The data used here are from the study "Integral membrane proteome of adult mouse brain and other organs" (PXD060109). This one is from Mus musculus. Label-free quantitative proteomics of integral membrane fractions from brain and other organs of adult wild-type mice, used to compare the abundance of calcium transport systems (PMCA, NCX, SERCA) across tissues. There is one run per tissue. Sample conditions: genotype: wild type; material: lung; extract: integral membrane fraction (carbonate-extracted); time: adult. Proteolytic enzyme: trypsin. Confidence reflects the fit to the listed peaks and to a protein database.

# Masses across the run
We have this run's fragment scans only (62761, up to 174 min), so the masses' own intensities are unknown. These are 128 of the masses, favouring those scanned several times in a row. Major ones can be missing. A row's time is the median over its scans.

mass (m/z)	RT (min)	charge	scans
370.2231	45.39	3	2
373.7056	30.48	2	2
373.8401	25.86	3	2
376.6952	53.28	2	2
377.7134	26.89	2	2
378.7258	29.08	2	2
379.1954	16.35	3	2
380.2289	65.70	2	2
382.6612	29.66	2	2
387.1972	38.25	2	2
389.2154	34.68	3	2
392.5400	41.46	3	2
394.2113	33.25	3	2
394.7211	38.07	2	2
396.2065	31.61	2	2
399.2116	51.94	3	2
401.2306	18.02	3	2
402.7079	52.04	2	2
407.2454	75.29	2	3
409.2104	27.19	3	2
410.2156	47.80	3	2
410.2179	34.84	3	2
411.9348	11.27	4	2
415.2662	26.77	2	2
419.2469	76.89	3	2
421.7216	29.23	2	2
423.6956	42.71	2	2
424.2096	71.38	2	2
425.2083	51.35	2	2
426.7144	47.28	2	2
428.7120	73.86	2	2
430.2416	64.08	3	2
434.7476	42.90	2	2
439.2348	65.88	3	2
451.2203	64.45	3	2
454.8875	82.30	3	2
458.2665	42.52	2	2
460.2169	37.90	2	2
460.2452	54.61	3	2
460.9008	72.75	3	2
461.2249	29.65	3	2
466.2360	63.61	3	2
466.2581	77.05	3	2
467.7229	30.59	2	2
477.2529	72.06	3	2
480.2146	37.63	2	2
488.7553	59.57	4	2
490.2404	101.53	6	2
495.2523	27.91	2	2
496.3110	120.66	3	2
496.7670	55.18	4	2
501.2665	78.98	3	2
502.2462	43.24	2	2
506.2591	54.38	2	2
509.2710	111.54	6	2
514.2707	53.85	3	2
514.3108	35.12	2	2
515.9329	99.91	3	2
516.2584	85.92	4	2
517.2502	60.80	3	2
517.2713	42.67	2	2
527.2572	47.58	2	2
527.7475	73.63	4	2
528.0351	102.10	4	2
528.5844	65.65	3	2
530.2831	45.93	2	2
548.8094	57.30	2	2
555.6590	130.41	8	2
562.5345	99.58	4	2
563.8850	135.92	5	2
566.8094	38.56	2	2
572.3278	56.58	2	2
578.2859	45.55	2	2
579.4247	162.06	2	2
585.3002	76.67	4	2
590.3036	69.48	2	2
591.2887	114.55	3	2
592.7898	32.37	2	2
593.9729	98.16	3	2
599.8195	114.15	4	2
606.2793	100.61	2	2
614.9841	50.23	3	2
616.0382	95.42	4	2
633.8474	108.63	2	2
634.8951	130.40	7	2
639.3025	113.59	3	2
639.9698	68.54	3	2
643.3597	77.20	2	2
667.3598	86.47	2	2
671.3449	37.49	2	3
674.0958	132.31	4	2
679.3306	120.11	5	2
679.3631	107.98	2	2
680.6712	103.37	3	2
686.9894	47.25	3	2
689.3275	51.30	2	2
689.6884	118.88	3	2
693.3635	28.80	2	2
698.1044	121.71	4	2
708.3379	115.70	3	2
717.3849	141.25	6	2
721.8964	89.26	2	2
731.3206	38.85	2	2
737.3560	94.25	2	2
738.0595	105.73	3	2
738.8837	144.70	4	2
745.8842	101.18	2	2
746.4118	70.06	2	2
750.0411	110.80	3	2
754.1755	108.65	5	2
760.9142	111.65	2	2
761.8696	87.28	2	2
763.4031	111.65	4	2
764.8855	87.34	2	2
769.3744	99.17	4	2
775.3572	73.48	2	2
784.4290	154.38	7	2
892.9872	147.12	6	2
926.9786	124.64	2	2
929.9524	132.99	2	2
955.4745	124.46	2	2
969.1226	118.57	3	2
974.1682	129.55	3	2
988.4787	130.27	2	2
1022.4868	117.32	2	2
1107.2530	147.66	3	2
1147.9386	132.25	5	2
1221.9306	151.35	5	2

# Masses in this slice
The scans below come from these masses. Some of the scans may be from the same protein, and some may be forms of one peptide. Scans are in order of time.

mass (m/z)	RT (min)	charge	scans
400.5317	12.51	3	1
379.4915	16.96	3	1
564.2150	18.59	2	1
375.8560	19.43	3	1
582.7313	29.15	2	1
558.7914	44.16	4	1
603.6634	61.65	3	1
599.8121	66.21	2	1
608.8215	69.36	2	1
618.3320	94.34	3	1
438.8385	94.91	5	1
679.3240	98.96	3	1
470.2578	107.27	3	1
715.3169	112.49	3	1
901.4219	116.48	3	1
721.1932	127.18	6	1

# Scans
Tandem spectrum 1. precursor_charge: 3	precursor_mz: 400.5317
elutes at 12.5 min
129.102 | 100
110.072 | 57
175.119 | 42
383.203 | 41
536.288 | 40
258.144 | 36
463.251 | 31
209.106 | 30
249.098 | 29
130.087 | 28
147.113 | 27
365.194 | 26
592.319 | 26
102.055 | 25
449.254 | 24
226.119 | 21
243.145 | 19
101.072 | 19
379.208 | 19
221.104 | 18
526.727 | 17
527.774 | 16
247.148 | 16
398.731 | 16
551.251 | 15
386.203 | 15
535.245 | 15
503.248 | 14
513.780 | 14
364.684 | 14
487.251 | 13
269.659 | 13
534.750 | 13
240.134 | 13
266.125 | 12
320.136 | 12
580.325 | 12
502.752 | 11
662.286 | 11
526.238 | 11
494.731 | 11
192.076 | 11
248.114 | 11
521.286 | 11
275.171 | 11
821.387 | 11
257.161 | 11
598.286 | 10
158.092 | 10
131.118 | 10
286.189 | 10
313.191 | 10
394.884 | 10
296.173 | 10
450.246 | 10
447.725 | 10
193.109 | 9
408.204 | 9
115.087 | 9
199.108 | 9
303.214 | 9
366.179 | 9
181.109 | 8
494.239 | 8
Peptide: LQHAAQM[+15.9949]EQK [99%]
Protein: Inositol 1,4,5-trisphosphate-gated calcium channel ITPR3 (Itpr3, P70227)
Labelled peaks: immonium Q (101.072); immonium E (102.055); immonium H (110.072); y1-H2O (129.102); y1-NH3 (130.087); y1 (147.113); y2-H2O (257.161); y2-NH3 (258.144); y2 (275.171); b3 (379.208); y3-H2O (386.203); b4 (450.246); y4-CH4SO (487.251); b5 (521.286); y9-H2O²⁺ (534.750); y9-NH3²⁺ (535.245); y4 (551.251); y5-NH3 (662.286); y7 (821.387)

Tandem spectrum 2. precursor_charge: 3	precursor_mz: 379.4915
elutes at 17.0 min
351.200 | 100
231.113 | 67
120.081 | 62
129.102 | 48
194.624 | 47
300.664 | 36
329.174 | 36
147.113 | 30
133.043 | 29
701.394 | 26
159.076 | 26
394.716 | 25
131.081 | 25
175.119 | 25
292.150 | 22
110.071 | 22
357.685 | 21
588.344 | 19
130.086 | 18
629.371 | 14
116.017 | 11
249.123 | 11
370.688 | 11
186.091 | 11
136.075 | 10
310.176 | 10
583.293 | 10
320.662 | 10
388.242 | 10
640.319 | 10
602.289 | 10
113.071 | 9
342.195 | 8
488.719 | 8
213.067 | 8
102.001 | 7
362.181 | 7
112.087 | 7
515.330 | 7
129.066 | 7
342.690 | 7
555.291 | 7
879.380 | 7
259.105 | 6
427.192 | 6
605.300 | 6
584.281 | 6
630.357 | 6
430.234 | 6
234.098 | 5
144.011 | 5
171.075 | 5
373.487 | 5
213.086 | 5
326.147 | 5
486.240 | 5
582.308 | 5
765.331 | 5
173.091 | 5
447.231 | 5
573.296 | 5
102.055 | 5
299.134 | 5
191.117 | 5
Peptide: C[+57.0215]PNC[+57.0215]GTHYK [99%]
Protein: Cytochrome c oxidase subunit 5B, mitochondrial (Cox5b, P19536)
Labelled peaks: immonium H (110.071); y1-H2O (129.102); y1-NH3 (130.086); a1 (133.043); immonium Y (136.075); y1 (147.113); y2 (310.176); y8³⁺ (326.147); precursor-H2O³⁺ (373.487); y3 (447.231); y8²⁺ (488.719); y5 (605.300); y6 (765.331); y7 (879.380)

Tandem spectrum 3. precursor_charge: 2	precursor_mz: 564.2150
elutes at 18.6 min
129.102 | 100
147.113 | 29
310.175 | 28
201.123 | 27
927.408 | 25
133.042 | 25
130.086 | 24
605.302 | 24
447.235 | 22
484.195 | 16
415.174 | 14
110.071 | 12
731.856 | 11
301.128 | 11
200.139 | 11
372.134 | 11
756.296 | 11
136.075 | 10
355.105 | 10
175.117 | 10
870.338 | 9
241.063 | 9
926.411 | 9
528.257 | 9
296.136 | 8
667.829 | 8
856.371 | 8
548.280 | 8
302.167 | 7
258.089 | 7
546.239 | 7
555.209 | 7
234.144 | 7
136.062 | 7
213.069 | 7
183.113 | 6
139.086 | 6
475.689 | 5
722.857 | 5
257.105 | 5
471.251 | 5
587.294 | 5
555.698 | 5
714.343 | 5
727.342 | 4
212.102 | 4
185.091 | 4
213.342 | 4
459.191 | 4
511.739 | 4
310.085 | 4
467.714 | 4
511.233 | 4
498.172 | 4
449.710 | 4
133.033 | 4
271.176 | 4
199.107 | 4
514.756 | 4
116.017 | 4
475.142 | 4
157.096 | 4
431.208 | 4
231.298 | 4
Compared with scan 2, the neutral mass is about 9.04 Da lighter. Shared peaks include scan 2's y1, y2, y3 and y5. Shifted by that mass, divided by the ion's charge: that scan's y6 to 756.296, y7 to 870.338, y8²⁺ to 484.195.
Peptide: C[+57.0215]PNC[+47.9847]GTHYK [90%]
Protein: Cytochrome c oxidase subunit 5B, mitochondrial (Cox5b, P19536)
Labelled peaks: immonium H (110.071); y1-H2O (129.102); y1-NH3 (130.086); a1 (133.042); immonium Y (136.075); y1 (147.113); b2 (258.089); internal-GTH (296.136); y2 (310.175); b3-NH3 (355.105); b3 (372.134); y3 (447.235); y8-NH3²⁺ (475.689); y8²⁺ (484.195); y4 (548.280); precursor-H2O²⁺ (555.209); precursor-NH3²⁺ (555.698); y5-H2O (587.294); y5 (605.302); y6 (756.296); y7 (870.338)

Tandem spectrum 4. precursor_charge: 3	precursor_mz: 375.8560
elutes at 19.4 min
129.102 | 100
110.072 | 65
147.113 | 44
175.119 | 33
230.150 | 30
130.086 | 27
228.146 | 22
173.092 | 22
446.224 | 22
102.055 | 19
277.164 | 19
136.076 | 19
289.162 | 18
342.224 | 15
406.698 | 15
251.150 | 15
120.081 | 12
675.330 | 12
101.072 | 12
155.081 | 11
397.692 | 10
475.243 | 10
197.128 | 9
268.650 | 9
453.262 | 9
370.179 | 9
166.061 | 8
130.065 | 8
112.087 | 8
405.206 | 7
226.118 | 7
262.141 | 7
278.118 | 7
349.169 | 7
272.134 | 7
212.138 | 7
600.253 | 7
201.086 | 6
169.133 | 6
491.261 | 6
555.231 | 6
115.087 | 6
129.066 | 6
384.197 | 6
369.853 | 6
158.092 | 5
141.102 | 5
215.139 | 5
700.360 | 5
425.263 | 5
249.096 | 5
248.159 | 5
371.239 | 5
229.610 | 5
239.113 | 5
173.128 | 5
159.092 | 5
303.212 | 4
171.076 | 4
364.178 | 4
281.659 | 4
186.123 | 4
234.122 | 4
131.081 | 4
Peptide: AEIHTQPSDK [99%]
Protein: Uncharacterized protein (Q8BR82)
Labelled peaks: immonium Q (101.072); immonium E (102.055); immonium H (110.072); y1-H2O (129.102); y1-NH3 (130.086); y1 (147.113); a2 (173.092); b2 (201.086); b4²⁺ (226.118); y2 (262.141); y3 (349.169); precursor-H2O³⁺ (369.853); precursor-NH3³⁺ (370.179); y7-H2O²⁺ (397.692); y7²⁺ (406.698); y4 (446.224); y6 (675.330)

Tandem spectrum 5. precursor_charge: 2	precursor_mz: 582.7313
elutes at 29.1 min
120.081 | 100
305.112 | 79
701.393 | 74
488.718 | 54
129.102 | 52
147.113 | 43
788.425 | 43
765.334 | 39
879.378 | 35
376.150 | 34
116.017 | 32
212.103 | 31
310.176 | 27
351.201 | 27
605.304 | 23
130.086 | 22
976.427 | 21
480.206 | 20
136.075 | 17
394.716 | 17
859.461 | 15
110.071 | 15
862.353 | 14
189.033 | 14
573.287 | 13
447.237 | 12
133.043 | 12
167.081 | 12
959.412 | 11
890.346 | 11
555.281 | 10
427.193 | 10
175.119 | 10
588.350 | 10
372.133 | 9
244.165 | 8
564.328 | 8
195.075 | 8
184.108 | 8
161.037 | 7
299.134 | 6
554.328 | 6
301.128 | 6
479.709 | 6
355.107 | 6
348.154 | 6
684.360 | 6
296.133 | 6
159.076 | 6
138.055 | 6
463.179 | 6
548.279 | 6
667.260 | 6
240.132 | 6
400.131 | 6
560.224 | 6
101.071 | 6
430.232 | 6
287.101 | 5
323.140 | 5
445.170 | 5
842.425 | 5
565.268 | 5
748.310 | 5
Against scan 2, this peptide measures about 28.00 Da heavier. Shared peaks include that scan's y1, y2, y3, y5, y6, y7 and y8²⁺.
Peptide: [+27.9949]-C[+57.0215]PNC[+57.0215]GTHYK [90%]
Protein: Cytochrome c oxidase subunit 5B, mitochondrial (Cox5b, P19536)
Labelled peaks: immonium H (110.071); y1-H2O (129.102); y1-NH3 (130.086); immonium C(cam) (133.043); immonium Y (136.075); y1 (147.113); a1 (161.037); b1 (189.033); internal-GTH (296.133); y2 (310.176); a3 (372.133); b3 (400.131); y3 (447.237); y8-H2O²⁺ (479.709); y8-NH3²⁺ (480.206); y8²⁺ (488.718); y4 (548.279); y5 (605.304); internal-PNC[+57.0215]GTH (667.260); y6-NH3 (748.310); y6 (765.334); y7-NH3 (862.353); y7 (879.378); y8-NH3 (959.412); y8 (976.427)

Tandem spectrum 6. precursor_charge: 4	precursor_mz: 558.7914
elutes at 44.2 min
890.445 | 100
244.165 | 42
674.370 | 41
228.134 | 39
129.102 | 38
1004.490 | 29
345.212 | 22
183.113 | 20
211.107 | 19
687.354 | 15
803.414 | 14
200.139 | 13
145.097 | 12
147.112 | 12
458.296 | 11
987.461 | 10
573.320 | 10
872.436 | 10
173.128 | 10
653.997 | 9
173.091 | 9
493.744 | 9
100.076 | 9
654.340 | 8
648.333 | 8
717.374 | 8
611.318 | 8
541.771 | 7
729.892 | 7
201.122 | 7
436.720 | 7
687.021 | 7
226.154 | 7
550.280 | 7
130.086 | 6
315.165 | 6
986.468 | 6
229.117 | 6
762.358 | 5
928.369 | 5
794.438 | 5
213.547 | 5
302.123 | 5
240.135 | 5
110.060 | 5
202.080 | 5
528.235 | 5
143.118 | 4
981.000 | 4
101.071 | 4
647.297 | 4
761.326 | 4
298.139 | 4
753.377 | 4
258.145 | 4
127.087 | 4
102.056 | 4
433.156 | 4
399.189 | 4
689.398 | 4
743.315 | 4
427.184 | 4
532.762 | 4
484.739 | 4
Peptide: unassigned

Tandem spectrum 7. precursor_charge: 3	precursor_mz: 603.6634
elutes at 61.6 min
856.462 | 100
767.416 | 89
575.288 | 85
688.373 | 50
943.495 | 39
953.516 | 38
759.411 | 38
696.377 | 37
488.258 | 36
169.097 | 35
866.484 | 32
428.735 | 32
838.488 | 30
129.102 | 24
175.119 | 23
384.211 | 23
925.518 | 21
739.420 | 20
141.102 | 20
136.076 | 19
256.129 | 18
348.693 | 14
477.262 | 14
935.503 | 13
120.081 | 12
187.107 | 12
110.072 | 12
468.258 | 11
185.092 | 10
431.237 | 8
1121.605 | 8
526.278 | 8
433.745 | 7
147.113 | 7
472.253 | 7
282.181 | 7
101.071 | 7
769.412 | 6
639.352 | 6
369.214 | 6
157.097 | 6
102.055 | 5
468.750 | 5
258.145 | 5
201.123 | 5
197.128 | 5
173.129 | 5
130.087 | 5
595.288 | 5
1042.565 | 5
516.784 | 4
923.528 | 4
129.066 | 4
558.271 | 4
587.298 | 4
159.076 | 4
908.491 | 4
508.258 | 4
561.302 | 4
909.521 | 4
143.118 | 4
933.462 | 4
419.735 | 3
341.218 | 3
Peptide: RPAGGSLGAVSPALSGGQAR [99%]
Protein: Ras-related protein Rab-12 (Rab12, P35283)
Labelled peaks: immonium Q (101.071); internal-AG (129.066); internal-PA-CO (141.102); internal-SP-CO (157.097); internal-PA (169.097); internal-SL-CO (173.129); y1 (175.119); internal-SP (185.092); internal-VS (187.107); internal-SL (201.123); internal-SPA (256.129); internal-GSL (258.145); internal-PAL (282.181); internal-LGAV (341.218); b8²⁺ (348.693); internal-SPAL (369.214); b9²⁺ (384.211); y9-H2O²⁺ (419.735); y9²⁺ (428.735); y4 (431.237); b10²⁺ (433.745); b11-H2O²⁺ (468.258); b11-NH3²⁺ (468.750); y10²⁺ (472.253); b11²⁺ (477.262); y5 (488.258); b6-H2O (508.258); b12-H2O²⁺ (516.784); b6 (526.278); b13²⁺ (561.302); y6 (575.288); b7 (639.352); y7 (688.373); b8 (696.377); a9 (739.420); y8 (759.411); b9 (767.416); y18-H2O²⁺ (769.412); a10 (838.488); y9 (856.462); b10 (866.484); a11 (925.518); b11-H2O (935.503); y10 (943.495); b11 (953.516); y11 (1042.565); b13 (1121.605)

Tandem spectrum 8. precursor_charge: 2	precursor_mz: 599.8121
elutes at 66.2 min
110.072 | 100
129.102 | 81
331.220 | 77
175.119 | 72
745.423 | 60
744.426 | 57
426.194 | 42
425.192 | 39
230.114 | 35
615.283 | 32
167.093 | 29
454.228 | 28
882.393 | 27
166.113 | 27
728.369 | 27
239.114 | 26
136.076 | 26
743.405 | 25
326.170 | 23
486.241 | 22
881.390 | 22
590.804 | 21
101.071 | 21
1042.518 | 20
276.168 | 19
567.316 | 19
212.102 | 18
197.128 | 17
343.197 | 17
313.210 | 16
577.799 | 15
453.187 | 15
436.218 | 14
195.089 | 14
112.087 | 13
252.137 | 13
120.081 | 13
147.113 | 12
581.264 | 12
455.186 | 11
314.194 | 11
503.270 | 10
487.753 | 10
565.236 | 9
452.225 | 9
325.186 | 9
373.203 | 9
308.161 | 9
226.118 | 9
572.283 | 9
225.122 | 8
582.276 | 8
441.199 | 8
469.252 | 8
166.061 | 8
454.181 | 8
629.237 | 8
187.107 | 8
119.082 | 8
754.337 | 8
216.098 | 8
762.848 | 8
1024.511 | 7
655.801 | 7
Peptide: [-17.0265]-QITQLEGDRR [99%]
Protein: Syntaxin-8 (Stx8, O88983)
Labelled peaks: immonium Q (101.071); immonium R-NH3 (112.087); y1 (175.119); a2 (197.128); b2 (225.122); b3-H2O (308.161); y2-H2O (313.210); y2-NH3 (314.194); internal-ITQ-H2O (325.186); b3 (326.170); y2 (331.220); internal-ITQ (343.197); y6²⁺ (373.203); b4-H2O (436.218); b4 (454.228); y4-NH3 (486.241); y8²⁺ (487.753); y4 (503.270); b5 (567.316); precursor-H2O²⁺ (590.804); y5-NH3 (615.283); y6-NH3 (728.369); b9 (1024.511)
Probable co-eluting peptide: THM[+15.9949]QDLKDVTNNVHYENYR (4+, m/z 599.03): b2 (239.114); y3 (452.225); y4 (581.264); b5 (629.237); y6 (881.390)

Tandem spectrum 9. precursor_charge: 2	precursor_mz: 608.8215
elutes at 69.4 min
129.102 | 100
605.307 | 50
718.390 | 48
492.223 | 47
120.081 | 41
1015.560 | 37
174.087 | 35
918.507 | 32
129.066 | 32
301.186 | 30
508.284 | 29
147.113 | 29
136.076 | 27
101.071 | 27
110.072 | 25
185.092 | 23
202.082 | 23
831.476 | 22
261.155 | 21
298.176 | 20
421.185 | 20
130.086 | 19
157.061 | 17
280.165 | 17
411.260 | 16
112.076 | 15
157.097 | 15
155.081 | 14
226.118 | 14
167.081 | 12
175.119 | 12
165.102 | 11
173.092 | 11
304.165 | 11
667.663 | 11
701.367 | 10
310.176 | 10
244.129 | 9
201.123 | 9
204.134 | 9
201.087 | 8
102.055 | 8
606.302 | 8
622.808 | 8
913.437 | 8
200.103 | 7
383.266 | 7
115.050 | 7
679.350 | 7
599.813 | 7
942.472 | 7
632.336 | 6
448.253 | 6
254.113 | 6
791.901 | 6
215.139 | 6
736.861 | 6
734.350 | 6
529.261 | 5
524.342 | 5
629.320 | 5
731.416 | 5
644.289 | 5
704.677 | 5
Peptide: NSPSLLIAC[+57.0215]NK [99%]
Protein: Signal recognition particle receptor subunit beta (Srprb, P47758)
Labelled peaks: y1-H2O (129.102); y1-NH3 (130.086); y1 (147.113); a2 (174.087); b2 (202.082); y2-NH3 (244.129); y2 (261.155); internal-PSL-H2O (280.165); internal-PSL (298.176); internal-PSLL (411.260); y3 (421.185); y4 (492.223); y9²⁺ (508.284); internal-PSLLI (524.342); precursor-H2O²⁺ (599.813); y5 (605.307); y6-NH3 (701.367); y6 (718.390); y7 (831.476); y8 (918.507); y9 (1015.560)

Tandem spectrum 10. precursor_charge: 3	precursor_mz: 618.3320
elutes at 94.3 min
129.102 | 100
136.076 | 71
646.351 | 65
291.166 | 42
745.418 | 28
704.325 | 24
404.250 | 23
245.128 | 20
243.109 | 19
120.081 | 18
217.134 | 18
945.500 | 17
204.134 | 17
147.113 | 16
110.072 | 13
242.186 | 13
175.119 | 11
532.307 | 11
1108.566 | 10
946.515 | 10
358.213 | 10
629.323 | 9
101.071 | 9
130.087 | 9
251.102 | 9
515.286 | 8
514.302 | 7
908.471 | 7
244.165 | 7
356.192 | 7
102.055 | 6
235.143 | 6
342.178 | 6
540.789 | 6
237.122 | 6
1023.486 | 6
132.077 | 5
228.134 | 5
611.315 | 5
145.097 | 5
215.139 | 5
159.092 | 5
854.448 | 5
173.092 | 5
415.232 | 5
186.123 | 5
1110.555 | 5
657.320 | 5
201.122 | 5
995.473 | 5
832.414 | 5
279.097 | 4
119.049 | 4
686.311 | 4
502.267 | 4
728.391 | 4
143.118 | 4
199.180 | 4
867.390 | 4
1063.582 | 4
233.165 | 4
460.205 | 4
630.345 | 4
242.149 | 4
Peptide: LKPFLGSSDYVNQISGK [99%]
Protein: Oxysterol-binding protein-related protein 8 (Osbpl8, B9EJ86)
Labelled peaks: immonium Q (101.071); immonium F (120.081); y1-H2O (129.102); y1-NH3 (130.087); immonium Y (136.076); y1 (147.113); y2-H2O (186.123); internal-IS (201.122); y2 (204.134); internal-PF-CO (217.134); b4-NH3²⁺ (235.143); internal-QI (242.149); b2 (242.186); internal-NQ (243.109); internal-PF (245.128); internal-DY-CO (251.102); internal-DY (279.097); y3 (291.166); internal-VNQ (342.178); internal-NQI (356.192); internal-PFL (358.213); y4 (404.250); internal-PFLG (415.232); internal-PFLGS (502.267); y5-H2O (514.302); y5-NH3 (515.286); y5 (532.307); y6-NH3 (629.323); y6 (646.351); y7-NH3 (728.391); y7 (745.418); b9 (945.500); b10 (1108.566)

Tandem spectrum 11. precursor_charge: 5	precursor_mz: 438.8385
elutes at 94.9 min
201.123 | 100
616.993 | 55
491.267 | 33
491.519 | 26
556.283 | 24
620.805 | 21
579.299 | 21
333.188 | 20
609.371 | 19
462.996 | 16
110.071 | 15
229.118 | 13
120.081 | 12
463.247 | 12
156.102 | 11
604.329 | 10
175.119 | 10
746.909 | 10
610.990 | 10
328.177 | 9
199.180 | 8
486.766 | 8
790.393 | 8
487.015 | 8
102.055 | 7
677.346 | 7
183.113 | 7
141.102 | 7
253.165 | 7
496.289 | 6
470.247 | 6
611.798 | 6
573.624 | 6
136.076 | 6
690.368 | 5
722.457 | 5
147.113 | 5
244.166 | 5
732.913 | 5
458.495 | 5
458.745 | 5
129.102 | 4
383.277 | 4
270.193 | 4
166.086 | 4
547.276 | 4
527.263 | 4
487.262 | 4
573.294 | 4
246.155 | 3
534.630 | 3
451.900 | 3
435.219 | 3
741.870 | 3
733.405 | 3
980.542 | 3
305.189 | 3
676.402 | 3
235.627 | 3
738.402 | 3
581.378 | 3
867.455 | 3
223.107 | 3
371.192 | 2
Peptide: DILLRPELEELRNEHSAR [99%]
Protein: NADH-cytochrome b5 reductase 3 (Cyb5r3, Q9DCN2)
Labelled peaks: immonium E (102.055); immonium H (110.071); y1 (175.119); a2 (201.123); b2 (229.118); y4²⁺ (235.627); y2 (246.155); internal-LR (270.193); y8³⁺ (328.177); y3 (333.188); y9³⁺ (371.192); internal-LLR (383.277); y7²⁺ (435.219); y11³⁺ (451.900); y4 (470.247); internal-LRPE (496.289); y13³⁺ (527.263); y9-H2O²⁺ (547.276); y9²⁺ (556.283); y14³⁺ (579.299); y10-H2O²⁺ (611.798); y15³⁺ (616.993); y10²⁺ (620.805); y11²⁺ (677.346); y12²⁺ (741.870); y13²⁺ (790.393)

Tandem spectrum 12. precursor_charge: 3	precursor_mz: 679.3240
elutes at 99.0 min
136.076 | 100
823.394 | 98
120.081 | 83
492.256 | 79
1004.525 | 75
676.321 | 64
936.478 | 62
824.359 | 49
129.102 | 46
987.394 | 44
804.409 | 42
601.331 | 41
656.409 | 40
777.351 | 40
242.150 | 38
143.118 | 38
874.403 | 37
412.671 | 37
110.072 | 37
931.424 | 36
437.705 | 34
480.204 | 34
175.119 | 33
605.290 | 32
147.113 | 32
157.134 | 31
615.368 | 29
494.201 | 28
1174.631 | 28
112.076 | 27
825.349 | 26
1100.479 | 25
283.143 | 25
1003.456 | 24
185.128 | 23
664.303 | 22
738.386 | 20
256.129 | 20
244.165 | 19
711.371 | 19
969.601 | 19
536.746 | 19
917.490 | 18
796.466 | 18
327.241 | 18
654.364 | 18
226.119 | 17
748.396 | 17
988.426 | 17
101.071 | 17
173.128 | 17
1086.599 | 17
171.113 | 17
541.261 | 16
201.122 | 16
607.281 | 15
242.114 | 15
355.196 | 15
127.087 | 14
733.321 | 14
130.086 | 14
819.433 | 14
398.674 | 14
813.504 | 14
Peptide: PNDHTVC[+57.0215]YLLFANQSEK [99%]
Protein: NADH-cytochrome b5 reductase 3 (Cyb5r3, Q9DCN2)
Labelled peaks: immonium Q (101.071); immonium H (110.072); immonium F (120.081); y1-H2O (129.102); y1-NH3 (130.086); immonium Y (136.076); y1 (147.113); b7²⁺ (412.671); b8²⁺ (494.201); y5 (605.290); b10²⁺ (607.281); b6 (664.303); y6 (676.321); y7 (823.394); y8 (936.478); b8 (987.394); b9 (1100.479)

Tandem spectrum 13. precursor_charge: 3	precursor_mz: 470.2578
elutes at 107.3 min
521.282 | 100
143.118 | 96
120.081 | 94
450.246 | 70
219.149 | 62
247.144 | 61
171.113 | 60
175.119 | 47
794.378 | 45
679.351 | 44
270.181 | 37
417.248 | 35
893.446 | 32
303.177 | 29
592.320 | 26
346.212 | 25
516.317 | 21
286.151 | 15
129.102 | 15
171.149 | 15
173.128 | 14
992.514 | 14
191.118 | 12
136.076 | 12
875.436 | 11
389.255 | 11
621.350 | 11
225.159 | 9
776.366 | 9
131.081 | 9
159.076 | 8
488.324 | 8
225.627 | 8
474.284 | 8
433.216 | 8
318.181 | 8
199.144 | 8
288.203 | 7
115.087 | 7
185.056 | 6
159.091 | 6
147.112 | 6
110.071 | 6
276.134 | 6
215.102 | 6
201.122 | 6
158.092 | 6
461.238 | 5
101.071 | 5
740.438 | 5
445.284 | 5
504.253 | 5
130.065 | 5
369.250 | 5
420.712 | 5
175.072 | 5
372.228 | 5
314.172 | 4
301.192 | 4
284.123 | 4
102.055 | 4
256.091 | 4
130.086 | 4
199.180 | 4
Peptide: AVVFVVDSAAFQR [99%]
Protein: Signal recognition particle receptor subunit beta (Srprb, P47758)
Labelled peaks: immonium Q (101.071); immonium F (120.081); internal-SA-CO (131.081); a2 (143.118); y1-NH3 (158.092); internal-SA (159.076); b2 (171.113); internal-VV-CO (171.149); y1 (175.119); internal-VV (199.144); internal-VD (215.102); internal-VF-CO (219.149); y3²⁺ (225.627); internal-VF (247.144); b3 (270.181); internal-FQ (276.134); y2-NH3 (286.151); y2 (303.177); internal-VVD (314.172); internal-VVF (346.212); a4 (389.255); b4 (417.248); y3-NH3 (433.216); y3 (450.246); internal-FVVD (461.238); a5 (488.324); y4-NH3 (504.253); b5 (516.317); y4 (521.282); y5 (592.320); y6 (679.351); y7-H2O (776.366); y7 (794.378); y8-H2O (875.436); y8 (893.446); y9 (992.514)

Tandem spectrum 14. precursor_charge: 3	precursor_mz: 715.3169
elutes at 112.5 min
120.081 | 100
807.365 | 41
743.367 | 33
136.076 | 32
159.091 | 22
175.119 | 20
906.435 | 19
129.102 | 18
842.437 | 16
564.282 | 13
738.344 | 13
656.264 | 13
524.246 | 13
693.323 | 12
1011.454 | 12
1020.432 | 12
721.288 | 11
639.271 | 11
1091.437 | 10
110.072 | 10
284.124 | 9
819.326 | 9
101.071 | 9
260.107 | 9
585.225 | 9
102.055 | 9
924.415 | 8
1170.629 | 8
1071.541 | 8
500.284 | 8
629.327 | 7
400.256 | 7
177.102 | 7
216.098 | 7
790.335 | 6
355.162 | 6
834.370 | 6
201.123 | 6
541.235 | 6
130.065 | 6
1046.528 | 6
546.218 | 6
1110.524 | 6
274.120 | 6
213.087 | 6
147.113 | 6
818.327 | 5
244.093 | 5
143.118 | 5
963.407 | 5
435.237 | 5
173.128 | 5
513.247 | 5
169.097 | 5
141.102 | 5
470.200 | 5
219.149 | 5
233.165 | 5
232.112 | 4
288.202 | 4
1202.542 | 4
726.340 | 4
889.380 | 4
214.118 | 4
Peptide: APDAWDYSQGFVNEEM[+15.9949]IR [99%]
Protein: NADH-cytochrome b5 reductase 3 (Cyb5r3, Q9DCN2)
Labelled peaks: immonium Q (101.071); immonium E (102.055); immonium F (120.081); immonium Y (136.076); a2 (141.102); immonium W (159.091); b2 (169.097); y1 (175.119); internal-PD (213.087); internal-VN (214.118); internal-SQ (216.098); internal-NE (244.093); b3 (284.124); y2 (288.202); b4 (355.162); y3 (435.237); internal-PDAW (470.200); y4-CH4SO (500.284); a5 (513.247); b5 (541.235); y4 (564.282); y5-CH4SO (629.327); b6 (656.264); y5 (693.323); y6-CH4SO (743.367); y6-NH3 (790.335); y6 (807.365); b7 (819.326); y7-CH4SO (842.437); y7 (906.435); y9-CH4SO (1046.528); b10 (1091.437); y9 (1110.524)

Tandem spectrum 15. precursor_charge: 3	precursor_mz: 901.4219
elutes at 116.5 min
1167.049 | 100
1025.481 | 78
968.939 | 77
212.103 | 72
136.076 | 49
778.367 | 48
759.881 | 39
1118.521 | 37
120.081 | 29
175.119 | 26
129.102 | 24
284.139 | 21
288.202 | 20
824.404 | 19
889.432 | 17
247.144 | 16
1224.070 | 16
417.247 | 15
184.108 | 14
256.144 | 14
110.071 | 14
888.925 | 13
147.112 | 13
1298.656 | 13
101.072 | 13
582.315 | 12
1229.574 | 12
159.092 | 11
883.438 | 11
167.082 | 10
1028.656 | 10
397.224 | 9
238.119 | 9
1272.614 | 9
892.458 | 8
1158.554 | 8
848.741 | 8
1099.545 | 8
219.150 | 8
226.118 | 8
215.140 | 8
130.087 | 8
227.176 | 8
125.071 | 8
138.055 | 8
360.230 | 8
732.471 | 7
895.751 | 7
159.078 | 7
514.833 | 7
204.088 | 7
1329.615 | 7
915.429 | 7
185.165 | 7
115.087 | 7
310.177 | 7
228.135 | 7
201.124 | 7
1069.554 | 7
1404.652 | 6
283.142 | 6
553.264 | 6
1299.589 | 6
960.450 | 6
Peptide: GTPNPWLC[+57.0215]EEPEETRGLGFDEIR [99%]
Protein: Syntaxin-8 (Stx8, O88983)
Labelled peaks: immonium F (120.081); b2 (159.078); immonium W (159.092); y1 (175.119); internal-PN-CO (184.108); internal-PN (212.103); a3 (228.135); b3-H2O (238.119); internal-PW-CO (256.144); internal-PW (284.139); y2 (288.202); internal-PWL (397.224); y3 (417.247); y10²⁺ (582.315); y13²⁺ (759.881); y14²⁺ (824.404); y15²⁺ (888.925); y15²⁺+i (889.432); precursor-NH3³⁺ (895.751); y16²⁺ (968.939); y17²⁺ (1025.481); y18²⁺ (1118.521); y19²⁺ (1167.049); y20²⁺ (1224.070)

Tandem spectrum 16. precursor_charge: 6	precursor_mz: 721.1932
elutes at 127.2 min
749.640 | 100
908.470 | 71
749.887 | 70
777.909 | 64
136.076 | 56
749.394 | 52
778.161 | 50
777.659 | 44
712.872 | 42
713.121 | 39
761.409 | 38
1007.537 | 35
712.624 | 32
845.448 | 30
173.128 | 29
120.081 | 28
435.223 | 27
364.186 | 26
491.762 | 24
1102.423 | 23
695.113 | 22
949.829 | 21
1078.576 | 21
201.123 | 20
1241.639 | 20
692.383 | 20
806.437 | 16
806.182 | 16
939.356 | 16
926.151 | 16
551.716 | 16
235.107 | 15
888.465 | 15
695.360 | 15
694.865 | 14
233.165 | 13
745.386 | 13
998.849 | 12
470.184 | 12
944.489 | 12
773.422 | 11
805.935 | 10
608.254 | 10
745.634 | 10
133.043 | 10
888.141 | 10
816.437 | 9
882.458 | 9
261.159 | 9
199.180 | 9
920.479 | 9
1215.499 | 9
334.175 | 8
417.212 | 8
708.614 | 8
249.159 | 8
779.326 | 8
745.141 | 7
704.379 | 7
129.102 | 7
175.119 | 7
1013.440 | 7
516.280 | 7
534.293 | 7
Peptide: DPNDHTVC[+57.0215]YLLFANQSEKDILLRPELEELRNEHSAR [90%]
Protein: NADH-cytochrome b5 reductase 3 (Cyb5r3, Q9DCN2)
Labelled peaks: immonium F (120.081); immonium C(cam) (133.043); immonium Y (136.076); y1 (175.119); y7²⁺ (435.223); b8²⁺ (470.184); y8²⁺ (491.762); b9²⁺ (551.716); b10²⁺ (608.254); y17³⁺ (692.383); y19³⁺ (773.422); b7 (779.326); y20³⁺ (816.437); y21³⁺ (845.448); y22³⁺ (888.141); y23³⁺ (926.151); b8 (939.356); y24³⁺ (949.829); y25³⁺ (998.849); b9 (1102.423); b10 (1215.499)
Probable co-eluting peptide: SIYAVFGSEIDLK (2+, m/z 721.38): b2 (201.123); b3 (364.186); b5 (534.293); y6 (704.379); y8 (908.470); y9 (1007.537); y10 (1078.576); y11 (1241.639)

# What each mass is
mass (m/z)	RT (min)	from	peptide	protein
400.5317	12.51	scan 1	LQHAAQM[+15.9949]EQK	Itpr3
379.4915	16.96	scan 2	C[+57.0215]PNC[+57.0215]GTHYK	Cox5b
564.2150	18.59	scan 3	C[+57.0215]PNC[+47.9847]GTHYK	Cox5b
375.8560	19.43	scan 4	AEIHTQPSDK	Uncharacterized protein (Q8BR82)
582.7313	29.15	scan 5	[+27.9949]-C[+57.0215]PNC[+57.0215]GTHYK	Cox5b
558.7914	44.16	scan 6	unassigned	-
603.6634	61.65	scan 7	RPAGGSLGAVSPALSGGQAR	Rab12
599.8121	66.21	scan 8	[-17.0265]-QITQLEGDRR	Stx8
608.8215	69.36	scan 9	NSPSLLIAC[+57.0215]NK	Srprb
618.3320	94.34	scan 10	LKPFLGSSDYVNQISGK	Osbpl8
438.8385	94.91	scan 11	DILLRPELEELRNEHSAR	Cyb5r3
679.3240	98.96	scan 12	PNDHTVC[+57.0215]YLLFANQSEK	Cyb5r3
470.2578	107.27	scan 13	AVVFVVDSAAFQR	Srprb
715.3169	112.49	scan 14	APDAWDYSQGFVNEEM[+15.9949]IR	Cyb5r3
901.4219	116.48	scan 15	GTPNPWLC[+57.0215]EEPEETRGLGFDEIR	Stx8
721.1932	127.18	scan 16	DPNDHTVC[+57.0215]YLLFANQSEKDILLRPELEELRNEHSAR	Cyb5r3

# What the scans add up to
- Scans 8 and 15: 2 peptides of Syntaxin-8 (Stx8, O88983). These scans cover residues 70-79 and 119-141 of its 236 residues.
- Scans 9 and 13: 2 peptides of Signal recognition particle receptor subunit beta (Srprb, P47758). These scans cover residues 136-148 and 169-179 of its 269 residues.
- Scans 11, 12, 14 and 16: 4 peptides of NADH-cytochrome b5 reductase 3 (Cyb5r3, Q9DCN2). These scans cover residues 197-232 and 242-259 of its 301 residues.